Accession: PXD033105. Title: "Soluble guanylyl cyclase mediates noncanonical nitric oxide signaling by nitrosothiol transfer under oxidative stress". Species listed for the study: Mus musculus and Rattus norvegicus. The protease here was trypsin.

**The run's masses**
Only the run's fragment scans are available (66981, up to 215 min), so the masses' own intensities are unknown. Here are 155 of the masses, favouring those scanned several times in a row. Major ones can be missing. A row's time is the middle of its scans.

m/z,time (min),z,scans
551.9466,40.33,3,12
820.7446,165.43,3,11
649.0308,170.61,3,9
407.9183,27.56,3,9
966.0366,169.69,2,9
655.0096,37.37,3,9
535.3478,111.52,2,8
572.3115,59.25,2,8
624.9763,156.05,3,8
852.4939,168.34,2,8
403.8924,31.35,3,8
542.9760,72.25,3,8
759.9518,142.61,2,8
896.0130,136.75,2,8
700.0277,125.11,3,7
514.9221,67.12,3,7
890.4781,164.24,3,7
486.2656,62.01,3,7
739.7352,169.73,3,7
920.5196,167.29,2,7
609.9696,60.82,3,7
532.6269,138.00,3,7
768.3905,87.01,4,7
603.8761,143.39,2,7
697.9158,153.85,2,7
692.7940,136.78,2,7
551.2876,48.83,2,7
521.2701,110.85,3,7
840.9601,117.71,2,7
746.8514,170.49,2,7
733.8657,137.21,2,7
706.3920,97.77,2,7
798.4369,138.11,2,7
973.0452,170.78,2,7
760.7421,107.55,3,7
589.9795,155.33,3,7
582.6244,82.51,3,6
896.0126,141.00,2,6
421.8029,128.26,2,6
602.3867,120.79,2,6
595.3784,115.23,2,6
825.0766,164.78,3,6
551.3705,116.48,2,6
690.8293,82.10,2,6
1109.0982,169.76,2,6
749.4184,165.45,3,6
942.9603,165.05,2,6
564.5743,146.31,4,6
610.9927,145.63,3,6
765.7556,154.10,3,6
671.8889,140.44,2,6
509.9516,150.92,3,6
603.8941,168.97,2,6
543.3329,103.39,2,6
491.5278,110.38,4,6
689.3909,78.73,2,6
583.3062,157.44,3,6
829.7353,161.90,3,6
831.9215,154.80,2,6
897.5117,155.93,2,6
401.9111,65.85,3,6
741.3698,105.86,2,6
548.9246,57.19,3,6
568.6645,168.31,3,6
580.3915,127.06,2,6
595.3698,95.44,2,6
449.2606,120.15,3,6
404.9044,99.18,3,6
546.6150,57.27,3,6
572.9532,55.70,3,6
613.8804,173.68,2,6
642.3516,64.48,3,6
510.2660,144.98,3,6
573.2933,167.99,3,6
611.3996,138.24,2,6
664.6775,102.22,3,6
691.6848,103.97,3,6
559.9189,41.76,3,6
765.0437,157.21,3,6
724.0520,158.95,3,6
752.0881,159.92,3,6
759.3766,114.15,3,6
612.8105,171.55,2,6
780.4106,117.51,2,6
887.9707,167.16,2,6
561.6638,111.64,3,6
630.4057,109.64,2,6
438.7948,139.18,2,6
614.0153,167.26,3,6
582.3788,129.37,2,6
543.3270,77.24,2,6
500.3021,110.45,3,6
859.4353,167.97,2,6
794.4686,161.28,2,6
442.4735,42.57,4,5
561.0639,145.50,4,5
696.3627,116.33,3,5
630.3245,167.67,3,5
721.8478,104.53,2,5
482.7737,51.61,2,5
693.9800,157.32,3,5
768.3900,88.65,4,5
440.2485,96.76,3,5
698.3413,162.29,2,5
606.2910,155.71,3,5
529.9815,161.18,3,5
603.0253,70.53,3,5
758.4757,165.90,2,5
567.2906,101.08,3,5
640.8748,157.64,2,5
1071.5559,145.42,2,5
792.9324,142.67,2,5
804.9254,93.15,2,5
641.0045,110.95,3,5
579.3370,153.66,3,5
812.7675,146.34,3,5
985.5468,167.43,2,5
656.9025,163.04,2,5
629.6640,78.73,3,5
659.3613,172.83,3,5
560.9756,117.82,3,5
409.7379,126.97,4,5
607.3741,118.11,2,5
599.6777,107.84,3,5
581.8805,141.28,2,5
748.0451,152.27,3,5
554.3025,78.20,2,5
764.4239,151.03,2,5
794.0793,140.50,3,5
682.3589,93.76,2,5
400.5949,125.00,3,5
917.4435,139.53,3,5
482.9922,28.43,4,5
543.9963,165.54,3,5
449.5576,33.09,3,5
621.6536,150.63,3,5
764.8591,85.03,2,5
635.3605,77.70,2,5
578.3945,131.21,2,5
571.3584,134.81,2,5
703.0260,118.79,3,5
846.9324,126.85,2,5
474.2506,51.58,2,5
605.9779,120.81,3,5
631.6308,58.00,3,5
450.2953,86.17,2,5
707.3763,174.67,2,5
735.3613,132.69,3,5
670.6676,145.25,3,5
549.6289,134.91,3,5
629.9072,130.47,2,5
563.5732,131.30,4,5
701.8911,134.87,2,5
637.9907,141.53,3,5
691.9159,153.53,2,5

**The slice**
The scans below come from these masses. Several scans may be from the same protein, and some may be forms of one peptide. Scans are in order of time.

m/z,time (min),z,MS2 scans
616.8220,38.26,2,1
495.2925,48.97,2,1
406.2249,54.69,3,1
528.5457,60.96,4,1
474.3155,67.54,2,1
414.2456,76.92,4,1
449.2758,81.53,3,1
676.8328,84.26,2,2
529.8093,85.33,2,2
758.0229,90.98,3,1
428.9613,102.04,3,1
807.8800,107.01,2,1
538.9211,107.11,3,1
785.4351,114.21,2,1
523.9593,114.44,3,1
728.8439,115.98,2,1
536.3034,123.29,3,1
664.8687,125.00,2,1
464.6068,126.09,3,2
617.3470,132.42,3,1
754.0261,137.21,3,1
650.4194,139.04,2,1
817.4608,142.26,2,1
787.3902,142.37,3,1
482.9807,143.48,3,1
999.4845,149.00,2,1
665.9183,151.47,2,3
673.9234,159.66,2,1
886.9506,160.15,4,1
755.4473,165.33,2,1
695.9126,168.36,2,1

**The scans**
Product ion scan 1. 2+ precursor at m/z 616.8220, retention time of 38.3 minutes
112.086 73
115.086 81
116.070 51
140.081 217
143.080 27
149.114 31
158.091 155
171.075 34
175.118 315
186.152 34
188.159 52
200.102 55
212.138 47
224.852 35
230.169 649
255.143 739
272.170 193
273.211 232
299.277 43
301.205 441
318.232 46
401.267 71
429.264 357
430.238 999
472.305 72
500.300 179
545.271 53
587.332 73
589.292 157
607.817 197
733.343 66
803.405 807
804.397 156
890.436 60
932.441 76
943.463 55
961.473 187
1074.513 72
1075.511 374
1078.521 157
Top hit: (+229.16)-AQASTDSAPR - confident
From: SURP and G-patch domain-containing protein 1 (Sugp1, Q68FU8, Rattus norvegicus)
Ions assigned:
  112.086 immonium R-NH3
  158.091 y_1-NH3+
  175.118 y_1+
  200.102 internal QA
  230.169 tag ion
  255.143 y_2-NH3+
  272.170 y_2+
  273.211 a_1+
  301.205 b_1+
  401.267 a_2+
  429.264 b_2+
  430.238 y_4+
  472.305 a_3+
  500.300 b_3+
  545.271 y_5+
  587.332 b_4+
  607.817 precursor-H2O++
  733.343 y_7+
  803.405 b_6+
  890.436 b_7+
  932.441 y_9+
  943.463 b_8-H2O+
  961.473 b_8+

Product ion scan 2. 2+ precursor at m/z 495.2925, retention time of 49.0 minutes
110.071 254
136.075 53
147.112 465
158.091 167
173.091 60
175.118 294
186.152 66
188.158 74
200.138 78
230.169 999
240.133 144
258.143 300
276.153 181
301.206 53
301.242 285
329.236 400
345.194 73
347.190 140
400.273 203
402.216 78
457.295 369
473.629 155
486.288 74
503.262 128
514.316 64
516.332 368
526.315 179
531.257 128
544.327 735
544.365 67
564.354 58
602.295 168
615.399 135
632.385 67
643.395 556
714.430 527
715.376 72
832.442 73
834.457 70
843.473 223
Top hit: unassigned

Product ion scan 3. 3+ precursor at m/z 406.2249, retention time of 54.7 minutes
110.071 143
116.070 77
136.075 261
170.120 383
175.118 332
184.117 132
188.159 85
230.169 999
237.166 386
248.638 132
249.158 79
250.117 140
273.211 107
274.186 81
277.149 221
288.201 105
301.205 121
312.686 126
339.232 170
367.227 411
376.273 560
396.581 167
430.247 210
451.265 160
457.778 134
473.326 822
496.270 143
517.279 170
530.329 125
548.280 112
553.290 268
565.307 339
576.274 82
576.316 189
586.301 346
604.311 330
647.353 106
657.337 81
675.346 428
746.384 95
Top hit: (+229.16)-HEGVNYIR - confident
From: Junctional adhesion molecule C (Jam3, Q68FQ2, Rattus norvegicus)
Ions assigned:
  110.071 immonium H
  136.075 immonium Y
  175.118 y_1+
  184.117 b_1++
  230.169 tag ion
  248.638 b_2++
  277.149 b_3++
  288.201 y_2+
  339.232 a_1+
  367.227 b_1+
  451.265 y_3+
  496.270 b_2+
  548.280 y_4-NH3+
  553.290 b_3+
  565.307 y_4+
  647.353 y_5-NH3+

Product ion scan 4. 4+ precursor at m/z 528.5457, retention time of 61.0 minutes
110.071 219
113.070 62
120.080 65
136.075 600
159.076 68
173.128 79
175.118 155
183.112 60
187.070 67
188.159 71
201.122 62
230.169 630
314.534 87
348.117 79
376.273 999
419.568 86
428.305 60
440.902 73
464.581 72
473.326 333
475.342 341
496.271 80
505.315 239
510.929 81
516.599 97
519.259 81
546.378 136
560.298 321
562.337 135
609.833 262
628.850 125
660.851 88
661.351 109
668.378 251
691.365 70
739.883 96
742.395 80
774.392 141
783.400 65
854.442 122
Top hit: (+229.16)-RK(+229.16)M(+15.99)DEADASSAVK(+229.16) - confident
From: TAR DNA-binding protein 43 (Tardbp, A0A8I6GLU8, Rattus norvegicus)
Ions assigned:
  230.169 tag ion
  376.273 y_1+
  440.902 b_7+++
  464.581 b_8+++
  475.342 y_2+
  546.378 y_3+
  660.851 b_7++
  661.351 b_7++ iso1
  739.883 b_9++
  774.392 b_10-H2O++
  783.400 b_10++
  854.442 y_12-H2O++

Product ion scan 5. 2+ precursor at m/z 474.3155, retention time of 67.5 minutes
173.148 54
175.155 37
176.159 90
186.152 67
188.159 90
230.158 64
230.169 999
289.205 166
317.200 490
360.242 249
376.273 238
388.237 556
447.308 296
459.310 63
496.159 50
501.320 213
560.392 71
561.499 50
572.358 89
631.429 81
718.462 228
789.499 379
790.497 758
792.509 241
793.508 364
Top hit: no confident match

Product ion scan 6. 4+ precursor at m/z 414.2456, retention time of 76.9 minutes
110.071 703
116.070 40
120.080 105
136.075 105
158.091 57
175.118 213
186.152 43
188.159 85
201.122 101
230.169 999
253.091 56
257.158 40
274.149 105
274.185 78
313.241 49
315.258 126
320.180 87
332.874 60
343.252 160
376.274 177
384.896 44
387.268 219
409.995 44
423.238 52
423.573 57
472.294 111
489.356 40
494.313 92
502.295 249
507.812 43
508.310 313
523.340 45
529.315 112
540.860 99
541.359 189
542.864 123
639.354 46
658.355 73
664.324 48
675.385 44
Top hit: (+229.16)-IEGEK(+229.16)HDIVR - confident
From: Beta-catenin-like protein 1 (Ctnnbl1, Q4V8K2, Rattus norvegicus)
Ions assigned:
  110.071 immonium H
  158.091 y_1-NH3+
  175.118 y_1+
  230.169 tag ion
  253.091 internal HD
  257.158 y_2-NH3+
  274.185 y_2+
  315.258 a_1+
  320.180 y_5++
  332.874 y_6+++
  343.252 b_1+
  384.896 b_6+++
  387.268 y_3+
  423.238 b_7+++
  423.573 b_7+++ iso1
  472.294 b_2+
  502.295 y_4+
  508.310 b_5++
  529.315 b_3+
  639.354 y_5+
  658.355 b_4+

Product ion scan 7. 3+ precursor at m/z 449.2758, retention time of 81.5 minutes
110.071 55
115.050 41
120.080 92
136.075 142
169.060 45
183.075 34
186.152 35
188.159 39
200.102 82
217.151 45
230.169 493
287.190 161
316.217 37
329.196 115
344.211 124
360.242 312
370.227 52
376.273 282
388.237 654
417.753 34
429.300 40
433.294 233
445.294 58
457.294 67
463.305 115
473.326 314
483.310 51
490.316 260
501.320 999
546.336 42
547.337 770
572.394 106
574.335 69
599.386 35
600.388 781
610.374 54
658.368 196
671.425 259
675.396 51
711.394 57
Top hit: (+229.16)-GTIVAQGGGK(+229.16) - confident
From: Protein unc-45 homolog B (Unc45b, Q8CGY6, Mus musculus)
Ions assigned:
  115.050 internal GG
  200.102 internal AQ
  217.151 y_2++
  230.169 tag ion
  287.190 b_1+
  360.242 a_2+
  370.227 b_2-H2O+
  376.273 y_1+
  388.237 b_2+
  433.294 y_2+
  473.326 a_3+
  483.310 b_3-H2O+
  490.316 y_3+
  501.320 b_3+
  547.337 y_4+
  572.394 a_4+
  600.388 b_4+
  658.368 y_5-NH3+
  671.425 b_5+
  675.396 y_5+

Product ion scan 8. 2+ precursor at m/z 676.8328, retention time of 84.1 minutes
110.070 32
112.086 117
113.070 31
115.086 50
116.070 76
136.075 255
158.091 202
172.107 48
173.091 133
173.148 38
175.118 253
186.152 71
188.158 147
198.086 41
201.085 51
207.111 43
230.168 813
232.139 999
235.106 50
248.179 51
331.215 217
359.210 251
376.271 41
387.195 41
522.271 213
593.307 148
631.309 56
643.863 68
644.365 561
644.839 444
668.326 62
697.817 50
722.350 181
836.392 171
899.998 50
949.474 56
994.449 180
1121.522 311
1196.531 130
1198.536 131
Top hit: (+229.16)-EYAENIGDGR - confident
From: Beta-catenin-like protein 1 (Ctnnbl1, Q4V8K2, Rattus norvegicus)
Ions assigned:
  112.086 immonium R-NH3
  136.075 immonium Y
  158.091 y_1-NH3+
  173.091 internal AE-CO
  175.118 y_1+
  201.085 internal AE
  207.111 internal YA-CO
  230.168 tag ion
  232.139 y_2+
  235.106 internal YA
  331.215 a_1+
  359.210 b_1+
  522.271 b_2+
  593.307 b_3+
  631.309 y_6+
  722.350 b_4+
  836.392 b_5+
  949.474 b_6+
  994.449 y_9+
  1121.522 b_8+

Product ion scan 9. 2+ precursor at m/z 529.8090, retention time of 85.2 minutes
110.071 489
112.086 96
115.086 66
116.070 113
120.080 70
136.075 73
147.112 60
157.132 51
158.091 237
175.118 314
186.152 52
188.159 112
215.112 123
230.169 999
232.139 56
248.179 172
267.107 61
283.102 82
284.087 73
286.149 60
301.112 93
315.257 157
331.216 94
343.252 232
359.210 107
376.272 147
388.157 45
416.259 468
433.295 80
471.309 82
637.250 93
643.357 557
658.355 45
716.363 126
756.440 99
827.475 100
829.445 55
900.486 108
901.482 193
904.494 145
Top hit: (+229.16)-IQGDLAGR - likely; (+229.16)-INADIAGR - unlikely
Another sequence also explains some of the peaks.
From: Junctional adhesion molecule C (Jam3, Q68FQ2, Rattus norvegicus), if the peptide is right
Ions assigned under the best match:
  112.086 immonium R-NH3
  158.091 y_1-NH3+
  175.118 y_1+
  215.112 y_2-NH3+
  230.169 tag ion
  232.139 y_2+
  286.149 y_3-NH3+
  301.112 internal QGD
  315.257 a_1+
  343.252 b_1+
  416.259 y_4+
  471.309 b_2+
  643.357 b_4+
  716.363 y_7+
  756.440 b_5+
  827.475 b_6+

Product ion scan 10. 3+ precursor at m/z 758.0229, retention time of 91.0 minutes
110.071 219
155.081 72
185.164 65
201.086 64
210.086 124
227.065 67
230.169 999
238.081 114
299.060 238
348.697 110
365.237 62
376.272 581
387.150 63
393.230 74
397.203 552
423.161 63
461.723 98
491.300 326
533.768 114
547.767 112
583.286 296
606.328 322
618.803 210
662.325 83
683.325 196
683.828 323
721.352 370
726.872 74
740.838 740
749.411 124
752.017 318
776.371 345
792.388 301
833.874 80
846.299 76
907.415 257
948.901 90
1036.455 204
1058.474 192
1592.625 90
Top hit: (+229.16)-YREDEATAAEDADDDK(+229.16) - confident
From: Beta-catenin-like protein 1 (Ctnnbl1, Q4V8K2, Rattus norvegicus)
Ions assigned:
  201.086 internal EA
  230.169 tag ion
  365.237 a_1+
  376.272 y_1+
  387.150 internal AAED
  393.230 b_1+
  397.203 b_4++
  461.723 b_5++
  491.300 y_2+
  547.767 b_7++
  583.286 b_8++
  606.328 y_3+
  618.803 b_9++
  683.325 b_10++
  683.828 b_10++ iso1
  721.352 y_4+
  740.838 b_11++
  752.017 precursor-H2O+++
  792.388 y_5+
  833.874 b_13++
  907.415 y_6+
  948.901 b_15++
  1036.455 y_7+

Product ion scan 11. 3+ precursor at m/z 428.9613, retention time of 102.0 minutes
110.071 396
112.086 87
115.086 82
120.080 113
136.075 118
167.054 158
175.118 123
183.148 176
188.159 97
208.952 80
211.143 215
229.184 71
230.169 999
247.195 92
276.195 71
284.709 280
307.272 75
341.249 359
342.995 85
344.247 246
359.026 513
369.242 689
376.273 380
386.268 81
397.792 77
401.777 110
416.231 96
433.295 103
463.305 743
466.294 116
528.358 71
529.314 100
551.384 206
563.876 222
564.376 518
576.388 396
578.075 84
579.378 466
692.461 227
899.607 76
Top hit: (+229.16)-RPLLLSK(+229.16) - confident
From: SURP and G-patch domain-containing protein 1 (Sugp1, Q68FU8, Rattus norvegicus)
Ions assigned:
  112.086 immonium R-NH3
  230.169 tag ion
  376.273 y_1+
  386.268 b_1+
  401.777 y_5++
  463.305 y_2+
  466.294 b_2-NH3+
  576.388 y_3+
  579.378 b_3-NH3+
  692.461 b_4-NH3+
  899.607 y_6+

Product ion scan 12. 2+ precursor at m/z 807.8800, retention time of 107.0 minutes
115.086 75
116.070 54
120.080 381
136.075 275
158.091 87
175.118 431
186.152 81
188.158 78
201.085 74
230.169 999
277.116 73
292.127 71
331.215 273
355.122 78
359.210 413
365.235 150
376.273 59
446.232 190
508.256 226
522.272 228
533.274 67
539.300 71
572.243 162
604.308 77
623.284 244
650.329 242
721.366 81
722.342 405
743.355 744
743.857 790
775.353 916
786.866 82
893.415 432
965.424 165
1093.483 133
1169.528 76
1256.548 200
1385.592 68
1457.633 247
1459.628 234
Top hit: (+229.16)-EYQAGDFEAAER - confident
From: UDP-N-acetylglucosamine--peptide N-acetylglucosaminyltransferase 110 kDa subunit (Ogt, P56558, Rattus norvegicus)
Ions assigned:
  120.080 immonium F
  136.075 immonium Y
  158.091 y_1-NH3+
  175.118 y_1+
  201.085 internal EA
  230.169 tag ion
  277.116 internal FE
  292.127 internal YQ
  331.215 a_1+
  359.210 b_1+
  446.232 y_4+
  522.272 b_2+
  650.329 b_3+
  721.366 b_4+
  722.342 y_6+
  893.415 b_6+
  965.424 y_9+
  1093.483 y_10+
  1169.528 b_8+
  1256.548 y_11+

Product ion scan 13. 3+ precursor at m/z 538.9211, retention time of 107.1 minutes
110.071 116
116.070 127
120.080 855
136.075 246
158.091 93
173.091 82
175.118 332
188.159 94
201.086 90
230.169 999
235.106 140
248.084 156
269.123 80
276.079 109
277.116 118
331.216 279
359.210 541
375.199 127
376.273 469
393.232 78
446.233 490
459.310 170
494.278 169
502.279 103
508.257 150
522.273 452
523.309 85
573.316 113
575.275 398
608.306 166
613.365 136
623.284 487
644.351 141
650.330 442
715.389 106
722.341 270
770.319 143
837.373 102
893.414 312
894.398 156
The same neutral mass as scan 12, at another charge and at about the same time. The peaks in common include scan 12's b_1+, b_2+, b_3+, b_6+, y_1+, y_4+ and y_6+.
Top hit: (+229.16)-EYQAGDFEAAER - confident
From: UDP-N-acetylglucosamine--peptide N-acetylglucosaminyltransferase 110 kDa subunit (Ogt, P56558, Rattus norvegicus)
Ions assigned:
  120.080 immonium F
  136.075 immonium Y
  158.091 y_1-NH3+
  173.091 internal EA-CO
  175.118 y_1+
  201.086 internal EA
  230.169 tag ion
  277.116 internal FE
  331.216 a_1+
  359.210 b_1+
  375.199 y_3+
  446.233 y_4+
  494.278 a_2+
  522.273 b_2+
  575.275 y_5+
  650.330 b_3+
  722.341 y_6+
  837.373 y_7+
  893.414 b_6+

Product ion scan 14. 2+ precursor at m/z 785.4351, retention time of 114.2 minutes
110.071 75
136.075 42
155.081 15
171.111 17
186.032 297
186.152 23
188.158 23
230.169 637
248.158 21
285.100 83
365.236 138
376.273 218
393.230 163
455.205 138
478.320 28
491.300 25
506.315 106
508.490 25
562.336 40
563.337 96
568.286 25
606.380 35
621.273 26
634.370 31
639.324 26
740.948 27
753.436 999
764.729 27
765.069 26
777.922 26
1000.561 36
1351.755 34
Top hit: (+229.16)-YLGAM(+15.99)QVADK(+229.16) - confident
From: Beta-catenin-like protein 1 (Ctnnbl1, Q4V8K2, Rattus norvegicus)
Ions assigned:
  136.075 immonium Y
  230.169 tag ion
  365.236 a_1+
  376.273 y_1+
  393.230 b_1+
  478.320 a_2+
  491.300 y_2+
  506.315 b_2+
  562.336 y_3+
  563.337 b_3+
  606.380 a_4+
  634.370 b_4+
  753.436 precursor-CH4SO++
  1000.561 y_8-CH4SO+

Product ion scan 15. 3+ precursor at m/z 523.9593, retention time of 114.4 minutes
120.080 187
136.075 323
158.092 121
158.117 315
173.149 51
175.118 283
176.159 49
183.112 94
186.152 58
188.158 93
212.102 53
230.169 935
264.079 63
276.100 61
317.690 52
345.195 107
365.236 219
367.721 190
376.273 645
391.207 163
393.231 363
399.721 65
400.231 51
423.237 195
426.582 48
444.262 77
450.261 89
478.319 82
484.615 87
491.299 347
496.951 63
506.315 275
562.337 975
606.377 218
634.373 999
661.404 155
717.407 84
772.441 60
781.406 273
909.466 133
The same neutral mass as scan 14, at another charge and at about the same time. Shared peaks include scan 14's b_1+, b_2+, b_4+, y_1+, y_2+ and y_3+.
Top hit: (+229.16)-YLGAM(+15.99)QVADK(+229.16) - confident
From: Beta-catenin-like protein 1 (Ctnnbl1, Q4V8K2, Rattus norvegicus)
Ions assigned:
  136.075 immonium Y
  230.169 tag ion
  276.100 internal M(+15.99)Q
  365.236 a_1+
  376.273 y_1+
  393.231 b_1+
  478.319 a_2+
  491.299 y_2+
  506.315 b_2+
  562.337 y_3+
  606.377 a_4+
  634.373 b_4+
  661.404 y_4+
  717.407 b_5-CH4SO+
  772.441 y_5-NH3+
  781.406 b_5+
  909.466 b_6+

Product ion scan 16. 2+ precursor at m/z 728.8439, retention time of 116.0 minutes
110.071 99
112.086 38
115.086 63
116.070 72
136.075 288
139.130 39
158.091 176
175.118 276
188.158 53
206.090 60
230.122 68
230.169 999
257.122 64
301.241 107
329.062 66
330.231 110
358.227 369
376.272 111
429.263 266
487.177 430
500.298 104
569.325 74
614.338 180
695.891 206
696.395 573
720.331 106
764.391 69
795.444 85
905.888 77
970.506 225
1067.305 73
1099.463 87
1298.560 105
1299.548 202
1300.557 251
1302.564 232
Top hit: (+229.16)-QAANLQDC(+45.99)YR - confident
From: DNA mismatch repair protein Msh2 (Msh2, P54275, Rattus norvegicus)
Ions assigned:
  112.086 immonium R-NH3
  136.075 immonium Y
  158.091 y_1-NH3+
  175.118 y_1+
  230.169 tag ion
  257.122 internal AAN
  330.231 a_1+
  358.227 b_1+
  429.263 b_2+
  487.177 y_3+
  500.298 b_3+
  614.338 b_4+
  720.331 precursor-NH3++
  970.506 b_7+
  1099.463 y_9+

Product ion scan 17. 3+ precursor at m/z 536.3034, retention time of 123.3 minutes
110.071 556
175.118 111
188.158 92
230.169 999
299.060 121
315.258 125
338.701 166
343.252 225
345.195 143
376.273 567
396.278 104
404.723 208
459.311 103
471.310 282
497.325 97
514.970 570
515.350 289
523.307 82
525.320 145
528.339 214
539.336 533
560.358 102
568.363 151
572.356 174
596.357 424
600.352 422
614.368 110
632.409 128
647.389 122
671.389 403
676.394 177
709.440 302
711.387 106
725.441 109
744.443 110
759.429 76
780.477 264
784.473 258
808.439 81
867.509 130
Top hit: (+229.16)-LQEALM(+15.99)HYK(+229.16) - confident
From: UDP-N-acetylglucosamine--peptide N-acetylglucosaminyltransferase 110 kDa subunit (Ogt, P56558, Rattus norvegicus)
Ions assigned:
  110.071 immonium H
  230.169 tag ion
  315.258 a_1+
  338.701 y_3++
  343.252 b_1+
  376.273 y_1+
  471.310 b_2+
  514.970 precursor-CH4SO+++
  539.336 y_2+
  572.356 a_3+
  600.352 b_3+
  671.389 b_4+
  676.394 y_3+
  759.429 y_4-CH4SO+
  784.473 b_5+
  867.509 b_6-CH4SO+

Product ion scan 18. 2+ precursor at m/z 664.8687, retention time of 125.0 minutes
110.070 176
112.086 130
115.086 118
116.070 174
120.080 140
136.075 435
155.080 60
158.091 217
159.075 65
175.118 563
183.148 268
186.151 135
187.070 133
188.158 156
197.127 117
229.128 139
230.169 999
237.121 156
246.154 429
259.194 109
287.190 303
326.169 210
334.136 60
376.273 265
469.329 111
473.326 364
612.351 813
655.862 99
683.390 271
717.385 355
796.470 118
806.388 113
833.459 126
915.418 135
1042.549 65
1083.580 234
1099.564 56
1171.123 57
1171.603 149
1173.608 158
Top hit: (+229.16)-GPIDAITGEAR - confident
From: Plexin-A1 (Plxna1, P70206, Mus musculus) (or a close relative)
Ions assigned:
  112.086 immonium R-NH3
  158.091 y_1-NH3+
  159.075 internal TG
  175.118 y_1+
  187.070 internal DA
  229.128 y_2-NH3+
  230.169 tag ion
  246.154 y_2+
  259.194 a_1+
  287.190 b_1+
  326.169 internal PID
  469.329 a_3+
  612.351 b_4+
  655.862 precursor-H2O++
  683.390 b_5+
  717.385 y_7+
  796.470 b_6+
  1042.549 y_10+
  1083.580 b_9+

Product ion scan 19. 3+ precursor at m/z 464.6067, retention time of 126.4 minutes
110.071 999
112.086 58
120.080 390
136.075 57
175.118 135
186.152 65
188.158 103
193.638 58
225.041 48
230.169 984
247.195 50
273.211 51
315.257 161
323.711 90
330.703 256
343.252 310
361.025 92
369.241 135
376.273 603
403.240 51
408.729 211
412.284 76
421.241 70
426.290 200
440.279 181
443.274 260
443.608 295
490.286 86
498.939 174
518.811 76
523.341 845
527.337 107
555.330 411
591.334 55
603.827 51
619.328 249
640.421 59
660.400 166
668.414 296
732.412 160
Top hit: (+229.16)-LM(+15.99)ELHFK(+229.16) - confident
From: Beta-catenin-like protein 1 (Ctnnbl1, Q4V8K2, Rattus norvegicus)
Ions assigned:
  110.071 immonium H
  120.080 immonium F
  230.169 tag ion
  315.257 a_1+
  330.703 y_3++
  343.252 b_1+
  376.273 y_1+
  426.290 b_2-CH4SO+
  443.274 precursor-CH4SO+++
  443.608 precursor-CH4SO+++ iso1
  490.286 b_2+
  523.341 y_2+
  555.330 b_3-CH4SO+
  591.334 a_3+
  619.328 b_3+
  660.400 y_3+
  668.414 b_4-CH4SO+
  732.412 b_4+

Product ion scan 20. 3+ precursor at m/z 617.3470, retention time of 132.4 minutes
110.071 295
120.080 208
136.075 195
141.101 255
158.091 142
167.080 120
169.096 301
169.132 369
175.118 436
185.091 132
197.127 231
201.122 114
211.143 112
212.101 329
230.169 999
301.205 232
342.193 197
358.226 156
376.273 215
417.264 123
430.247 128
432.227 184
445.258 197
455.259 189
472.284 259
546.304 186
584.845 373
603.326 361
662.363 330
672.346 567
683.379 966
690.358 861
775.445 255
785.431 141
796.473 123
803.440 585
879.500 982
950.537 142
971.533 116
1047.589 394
Top hit: (+229.16)-AGSTGSLPAPVPNPSLR - confident
From: SURP and G-patch domain-containing protein 1 (Sugp1, Q68FU8, Rattus norvegicus)
Ions assigned:
  141.101 internal PA-CO
  158.091 y_1-NH3+
  167.080 internal PS-H2O
  169.096 internal PA
  169.132 internal PV-CO
  175.118 y_1+
  185.091 internal PS
  197.127 internal PV
  201.122 internal SL
  211.143 internal LP
  212.101 internal PN
  230.169 tag ion
  301.205 b_1+
  342.193 y_6++
  358.226 b_2+
  417.264 a_3+
  445.258 b_3+
  455.259 y_4-NH3+
  472.284 y_4+
  546.304 b_4+
  603.326 b_5+
  662.363 a_6+
  672.346 b_6-H2O+
  683.379 y_6+
  690.358 b_6+
  775.445 a_7+
  785.431 b_7-H2O+
  803.440 b_7+
  879.500 y_8+
  950.537 y_9+
  971.533 b_9+
  1047.589 y_10+

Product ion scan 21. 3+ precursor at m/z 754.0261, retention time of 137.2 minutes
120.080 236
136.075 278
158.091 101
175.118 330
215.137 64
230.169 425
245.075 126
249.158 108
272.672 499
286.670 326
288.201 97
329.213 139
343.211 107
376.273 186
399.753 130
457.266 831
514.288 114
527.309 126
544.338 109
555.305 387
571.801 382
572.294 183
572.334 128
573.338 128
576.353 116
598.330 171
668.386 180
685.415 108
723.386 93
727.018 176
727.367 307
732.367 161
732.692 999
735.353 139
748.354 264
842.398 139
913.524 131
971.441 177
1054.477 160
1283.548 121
Top hit: (+229.16)-RGEIIDNDM(+15.99)EDEFYLR - confident
From: Beta-catenin-like protein 1 (Ctnnbl1, Q4V8K2, Rattus norvegicus)
Ions assigned:
  120.080 immonium F
  136.075 immonium Y
  158.091 y_1-NH3+
  175.118 y_1+
  230.169 tag ion
  245.075 internal ED
  286.670 b_3++
  288.201 y_2+
  343.211 b_4++
  399.753 b_5++
  457.266 b_6++
  514.288 b_7++
  544.338 a_3+
  555.305 b_3-NH3+
  571.801 b_8++
  572.334 b_3+
  598.330 y_4+
  668.386 b_4-NH3+
  685.415 b_4+
  727.367 y_5+
  732.692 precursor-CH4SO+++
  748.354 precursor-NH3+++
  842.398 y_6+
  913.524 b_6+
  971.441 y_7+
  1054.477 y_8-CH4SO+
  1283.548 y_10-CH4SO+

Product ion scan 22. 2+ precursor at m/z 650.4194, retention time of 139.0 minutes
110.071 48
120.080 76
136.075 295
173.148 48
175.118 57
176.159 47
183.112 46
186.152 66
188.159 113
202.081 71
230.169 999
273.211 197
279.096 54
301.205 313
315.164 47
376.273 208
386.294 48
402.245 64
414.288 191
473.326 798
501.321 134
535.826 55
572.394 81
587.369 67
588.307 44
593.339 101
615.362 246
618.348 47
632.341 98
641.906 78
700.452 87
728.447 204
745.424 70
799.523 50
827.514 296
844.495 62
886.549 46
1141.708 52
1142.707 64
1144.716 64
Top hit: (+229.16)-ALSNLVPK(+229.16) - confident
From: Extracellular sulfatase Sulf-2 (Sulf2, Q8CFG0, Mus musculus)
Ions assigned:
  202.081 internal SN
  230.169 tag ion
  273.211 a_1+
  301.205 b_1+
  315.164 internal LSN
  376.273 y_1+
  386.294 a_2+
  414.288 b_2+
  473.326 y_2+
  501.321 b_3+
  572.394 y_3+
  587.369 a_4+
  615.362 b_4+
  641.906 precursor-NH3++
  700.452 a_5+
  728.447 b_5+
  799.523 y_5+
  827.514 b_6+
  886.549 y_6+

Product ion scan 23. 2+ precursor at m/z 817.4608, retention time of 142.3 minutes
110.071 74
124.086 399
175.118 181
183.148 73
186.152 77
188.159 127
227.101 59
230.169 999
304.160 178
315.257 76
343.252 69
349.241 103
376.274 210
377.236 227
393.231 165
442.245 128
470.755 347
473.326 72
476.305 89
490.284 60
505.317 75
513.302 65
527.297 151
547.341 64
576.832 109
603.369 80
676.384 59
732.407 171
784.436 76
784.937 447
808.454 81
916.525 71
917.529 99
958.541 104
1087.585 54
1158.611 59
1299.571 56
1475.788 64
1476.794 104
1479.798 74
Top hit: (+229.16)-FVAEGGPELEK(+229.16) - confident
From: SURP and G-patch domain-containing protein 1 (Sugp1, Q68FU8, Rattus norvegicus)
Ions assigned:
  230.169 tag ion
  349.241 a_1+
  376.274 y_1+
  377.236 b_1+
  476.305 b_2+
  505.317 y_2+
  547.341 b_3+
  676.384 b_4+
  808.454 precursor-H2O++
  958.541 y_7+
  1087.585 y_8+
  1158.611 y_9+

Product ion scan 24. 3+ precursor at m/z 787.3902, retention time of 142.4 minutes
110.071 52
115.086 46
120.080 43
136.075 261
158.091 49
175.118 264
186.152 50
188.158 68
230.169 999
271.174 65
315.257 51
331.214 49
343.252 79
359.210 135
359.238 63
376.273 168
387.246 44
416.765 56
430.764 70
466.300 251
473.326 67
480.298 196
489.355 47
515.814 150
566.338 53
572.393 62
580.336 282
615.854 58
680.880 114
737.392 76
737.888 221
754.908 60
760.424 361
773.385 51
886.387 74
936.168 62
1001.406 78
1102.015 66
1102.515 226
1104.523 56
Top hit: (+229.16)-EK(+229.16)GSVAEAEDC(+45.99)YNTALR - confident
From: UDP-N-acetylglucosamine--peptide N-acetylglucosaminyltransferase 110 kDa subunit (Ogt, P56558, Rattus norvegicus)
Ions assigned:
  136.075 immonium Y
  158.091 y_1-NH3+
  175.118 y_1+
  230.169 tag ion
  271.174 y_2-NH3+
  331.214 a_1+
  359.210 b_1+
  359.238 y_3+
  387.246 b_3++
  430.764 b_4++
  480.298 b_5++
  515.814 b_6++
  580.336 b_7++
  615.854 b_8++
  737.392 y_6+
  737.888 b_10++
  886.387 y_7+
  1001.406 y_8+

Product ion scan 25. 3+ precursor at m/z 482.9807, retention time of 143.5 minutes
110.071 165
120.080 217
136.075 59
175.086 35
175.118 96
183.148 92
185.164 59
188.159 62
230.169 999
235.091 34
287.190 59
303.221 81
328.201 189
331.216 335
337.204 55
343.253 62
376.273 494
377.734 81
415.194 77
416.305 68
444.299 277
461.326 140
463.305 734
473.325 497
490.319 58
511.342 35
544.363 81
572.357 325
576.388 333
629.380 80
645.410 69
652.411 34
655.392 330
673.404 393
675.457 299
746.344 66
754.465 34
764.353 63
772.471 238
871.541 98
Top hit: (+229.16)-TLQTVVLSK(+229.16) - confident
From: DNA mismatch repair protein Msh2 (Msh2, P54275, Rattus norvegicus)
Ions assigned:
  230.169 tag ion
  303.221 a_1+
  331.216 b_1+
  376.273 y_1+
  416.305 a_2+
  444.299 b_2+
  463.305 y_2+
  544.363 a_3+
  572.357 b_3+
  576.388 y_3+
  645.410 a_4+
  655.392 b_4-H2O+
  673.404 b_4+
  675.457 y_4+
  754.465 b_5-H2O+
  772.471 b_5+
  871.541 b_6+

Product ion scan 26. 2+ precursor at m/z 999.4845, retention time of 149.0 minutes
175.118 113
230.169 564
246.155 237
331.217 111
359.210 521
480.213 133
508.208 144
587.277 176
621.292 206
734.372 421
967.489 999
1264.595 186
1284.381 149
Top hit: (+229.16)-EC(+45.99)ILPGGETAGDM(+15.99)GK(+229.16) - probable
From: DNA mismatch repair protein Msh2 (Msh2, P54275, Rattus norvegicus)
Ions assigned:
  230.169 tag ion
  331.217 a_1+
  359.210 b_1+
  480.213 a_2+
  508.208 b_2+
  621.292 b_3+
  734.372 b_4+
  967.489 precursor-CH4SO++
  1264.595 y_11+

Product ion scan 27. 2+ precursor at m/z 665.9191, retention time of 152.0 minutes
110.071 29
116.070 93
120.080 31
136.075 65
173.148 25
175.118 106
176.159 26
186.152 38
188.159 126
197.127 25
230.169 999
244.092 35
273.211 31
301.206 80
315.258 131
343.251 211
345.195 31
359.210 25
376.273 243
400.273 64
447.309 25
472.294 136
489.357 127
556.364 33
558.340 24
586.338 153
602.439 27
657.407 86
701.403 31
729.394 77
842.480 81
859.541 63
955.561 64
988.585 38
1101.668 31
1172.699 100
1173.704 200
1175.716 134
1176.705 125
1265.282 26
Top hit: (+229.16)-LEQELLK(+229.16) - probable
From: Coiled-coil domain-containing protein 137 (Ccdc137, Q8R0K4, Mus musculus)
Ions assigned:
  230.169 tag ion
  315.258 a_1+
  343.251 b_1+
  376.273 y_1+
  472.294 b_2+
  489.357 y_2+
  602.439 y_3+
  657.407 precursor-NH3++
  701.403 a_4+
  729.394 b_4+
  842.480 b_5+
  859.541 y_5+
  955.561 b_6+
  988.585 y_6+

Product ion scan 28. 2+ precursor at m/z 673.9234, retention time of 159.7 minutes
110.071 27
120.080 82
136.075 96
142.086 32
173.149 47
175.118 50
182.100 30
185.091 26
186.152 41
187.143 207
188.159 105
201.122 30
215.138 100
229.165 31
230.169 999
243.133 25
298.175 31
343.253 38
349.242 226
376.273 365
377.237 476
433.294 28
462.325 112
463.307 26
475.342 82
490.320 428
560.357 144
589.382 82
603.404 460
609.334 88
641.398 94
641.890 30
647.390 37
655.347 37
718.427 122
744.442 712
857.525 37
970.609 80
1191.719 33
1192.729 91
Top hit: (+229.16)-FLIPSPSK(+229.16) - confident
From: ADP-ribosylhydrolase like 1 (Adprhl1, A0A8J8XAN4, Rattus norvegicus)
Ions assigned:
  120.080 immonium F
  185.091 internal PS
  230.169 tag ion
  298.175 internal IPS
  349.242 a_1+
  376.273 y_1+
  377.237 b_1+
  462.325 a_2+
  463.307 y_2+
  490.320 b_2+
  560.357 y_3+
  603.404 b_3+
  647.390 y_4+
  744.442 y_5+
  857.525 y_6+
  970.609 y_7+

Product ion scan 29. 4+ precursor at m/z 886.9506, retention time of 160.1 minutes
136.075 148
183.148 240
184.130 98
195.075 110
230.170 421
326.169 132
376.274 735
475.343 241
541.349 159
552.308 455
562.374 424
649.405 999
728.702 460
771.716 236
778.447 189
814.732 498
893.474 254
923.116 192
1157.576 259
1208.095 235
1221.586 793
Top hit: (+229.16)-RLLQIIDRDGEEEEEEEEPLDESSVK(+229.16) - probable
From: Beta-catenin-like protein 1 (Ctnnbl1, Q4V8K2, Rattus norvegicus)
Ions assigned:
  230.170 tag ion
  326.169 internal PLD
  376.274 y_1+
  475.343 y_2+
  541.349 b_7++
  552.308 y_8++
  562.374 y_3+
  649.405 y_4+
  728.702 b_16+++
  771.716 b_17+++
  778.447 y_5+
  814.732 b_18+++
  893.474 y_6+
  923.116 b_21+++
  1221.586 b_18++

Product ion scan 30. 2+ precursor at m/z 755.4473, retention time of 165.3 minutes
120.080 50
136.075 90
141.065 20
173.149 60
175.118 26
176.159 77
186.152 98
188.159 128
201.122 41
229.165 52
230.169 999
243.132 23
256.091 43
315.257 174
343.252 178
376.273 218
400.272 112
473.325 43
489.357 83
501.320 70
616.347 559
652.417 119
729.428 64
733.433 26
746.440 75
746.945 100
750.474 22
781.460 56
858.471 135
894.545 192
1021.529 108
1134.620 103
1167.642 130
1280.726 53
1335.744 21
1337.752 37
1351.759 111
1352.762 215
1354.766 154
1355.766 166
Top hit: (+229.16)-LGTDLEYLK(+229.16) - confident
From: UDP-N-acetylglucosamine--peptide N-acetylglucosaminyltransferase 110 kDa subunit (Ogt, P56558, Rattus norvegicus)
Ions assigned:
  136.075 immonium Y
  230.169 tag ion
  243.132 internal LE
  315.257 a_1+
  343.252 b_1+
  376.273 y_1+
  400.272 b_2+
  473.325 a_3+
  489.357 y_2+
  501.320 b_3+
  616.347 b_4+
  652.417 y_3+
  729.428 b_5+
  746.440 precursor-H2O++
  746.945 precursor-H2O++ iso1
  781.460 y_4+
  858.471 b_6+
  894.545 y_5+
  1021.529 b_7+
  1134.620 b_8+
  1167.642 y_8+

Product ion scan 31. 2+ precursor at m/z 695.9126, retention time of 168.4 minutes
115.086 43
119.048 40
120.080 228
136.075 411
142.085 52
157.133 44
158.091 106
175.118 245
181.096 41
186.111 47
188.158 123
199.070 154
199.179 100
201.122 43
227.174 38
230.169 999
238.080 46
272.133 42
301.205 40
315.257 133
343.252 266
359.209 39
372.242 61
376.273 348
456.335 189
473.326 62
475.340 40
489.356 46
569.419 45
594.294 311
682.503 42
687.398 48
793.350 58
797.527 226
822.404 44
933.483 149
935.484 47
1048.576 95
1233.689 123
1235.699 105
Top hit: (+229.16)-LLLLDYAANR - confident
From: Plexin-A1 (Plxna1, P70206, Mus musculus)
Ions assigned:
  136.075 immonium Y
  158.091 y_1-NH3+
  175.118 y_1+
  199.179 internal LL-CO
  227.174 internal LL
  230.169 tag ion
  272.133 y_2-NH3+
  315.257 a_1+
  343.252 b_1+
  456.335 b_2+
  569.419 b_3+
  594.294 y_5+
  682.503 b_4+
  687.398 precursor-NH3++
  797.527 b_5+
  822.404 y_7+
  935.484 y_8+
  1048.576 y_9+

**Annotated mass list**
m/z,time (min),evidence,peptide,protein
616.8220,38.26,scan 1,(+229.16)-AQASTDSAPR,Sugp1
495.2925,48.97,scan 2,unknown,-
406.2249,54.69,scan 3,(+229.16)-HEGVNYIR,Jam3
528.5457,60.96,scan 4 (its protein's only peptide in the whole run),(+229.16)-RK(+229.16)M(+15.99)DEADASSAVK(+229.16),Tardbp (rests on one peptide)
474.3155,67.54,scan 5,unknown,-
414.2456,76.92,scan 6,(+229.16)-IEGEK(+229.16)HDIVR,Ctnnbl1
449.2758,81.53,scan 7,(+229.16)-GTIVAQGGGK(+229.16),Unc45b
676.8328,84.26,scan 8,(+229.16)-EYAENIGDGR,Ctnnbl1
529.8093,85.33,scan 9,(+229.16)-IQGDLAGR (uncertain),"Jam3, if the peptide is right"
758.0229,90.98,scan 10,(+229.16)-YREDEATAAEDADDDK(+229.16),Ctnnbl1
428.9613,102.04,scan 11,(+229.16)-RPLLLSK(+229.16),Sugp1
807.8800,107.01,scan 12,(+229.16)-EYQAGDFEAAER,Ogt
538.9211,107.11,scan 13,(+229.16)-EYQAGDFEAAER,Ogt
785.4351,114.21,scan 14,(+229.16)-YLGAM(+15.99)QVADK(+229.16),Ctnnbl1
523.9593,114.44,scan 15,(+229.16)-YLGAM(+15.99)QVADK(+229.16),Ctnnbl1
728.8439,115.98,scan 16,(+229.16)-QAANLQDC(+45.99)YR,Msh2
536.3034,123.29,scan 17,(+229.16)-LQEALM(+15.99)HYK(+229.16),Ogt
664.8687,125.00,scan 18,(+229.16)-GPIDAITGEAR,Plxna1 (or a close relative)
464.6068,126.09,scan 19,(+229.16)-LM(+15.99)ELHFK(+229.16),Ctnnbl1
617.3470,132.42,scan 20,(+229.16)-AGSTGSLPAPVPNPSLR,Sugp1
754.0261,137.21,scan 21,(+229.16)-RGEIIDNDM(+15.99)EDEFYLR,Ctnnbl1
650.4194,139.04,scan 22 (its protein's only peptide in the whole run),(+229.16)-ALSNLVPK(+229.16),Sulf2 (rests on one peptide)
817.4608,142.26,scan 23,(+229.16)-FVAEGGPELEK(+229.16),Sugp1
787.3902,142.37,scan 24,(+229.16)-EK(+229.16)GSVAEAEDC(+45.99)YNTALR,Ogt
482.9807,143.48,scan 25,(+229.16)-TLQTVVLSK(+229.16),Msh2
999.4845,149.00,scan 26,(+229.16)-EC(+45.99)ILPGGETAGDM(+15.99)GK(+229.16),Msh2
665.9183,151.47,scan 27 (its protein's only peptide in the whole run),(+229.16)-LEQELLK(+229.16),Ccdc137 (rests on one peptide)
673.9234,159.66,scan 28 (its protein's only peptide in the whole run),(+229.16)-FLIPSPSK(+229.16),Adprhl1 (rests on one peptide)
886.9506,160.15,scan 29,(+229.16)-RLLQIIDRDGEEEEEEEEPLDESSVK(+229.16),Ctnnbl1
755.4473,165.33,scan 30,(+229.16)-LGTDLEYLK(+229.16),Ogt
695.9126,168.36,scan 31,(+229.16)-LLLLDYAANR,Plxna1

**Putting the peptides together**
- Scans 1, 11, 20 and 23: 4 peptides of SURP and G-patch domain-containing protein 1 (Sugp1, Q68FU8, Rattus norvegicus). These scans cover residues 98-107, 120-126, 195-205 and 318-334 of its 644 residues.
- Scans 6, 8, 10, 14, 15, 19, 21 and 29: 7 peptides of Beta-catenin-like protein 1 (Ctnnbl1, Q4V8K2, Rattus norvegicus). These scans cover residues 41-56, 58-83, 441-457, 459-484 and 535-544 of its 563 residues.
- Scans 12, 13, 17, 24 and 30: 4 peptides of UDP-N-acetylglucosamine--peptide N-acetylglucosaminyltransferase 110 kDa subunit (Ogt, P56558, Rattus norvegicus). These scans cover residues 21-32, 295-311, 367-375 and 973-981 of its 1036 residues.
- Scans 16, 25 and 26: 3 peptides of DNA mismatch repair protein Msh2 (Msh2, P54275, Rattus norvegicus). These scans cover residues 74-82, 198-212 and 397-406 of its 933 residues.
- Scans 18 and 31: 2 peptides of Plexin-A1 (Plxna1, P70206, Mus musculus). These scans cover residues 115-124 and 1473-1483 of its 1894 residues. 1 of the peptides could also come from a close relative.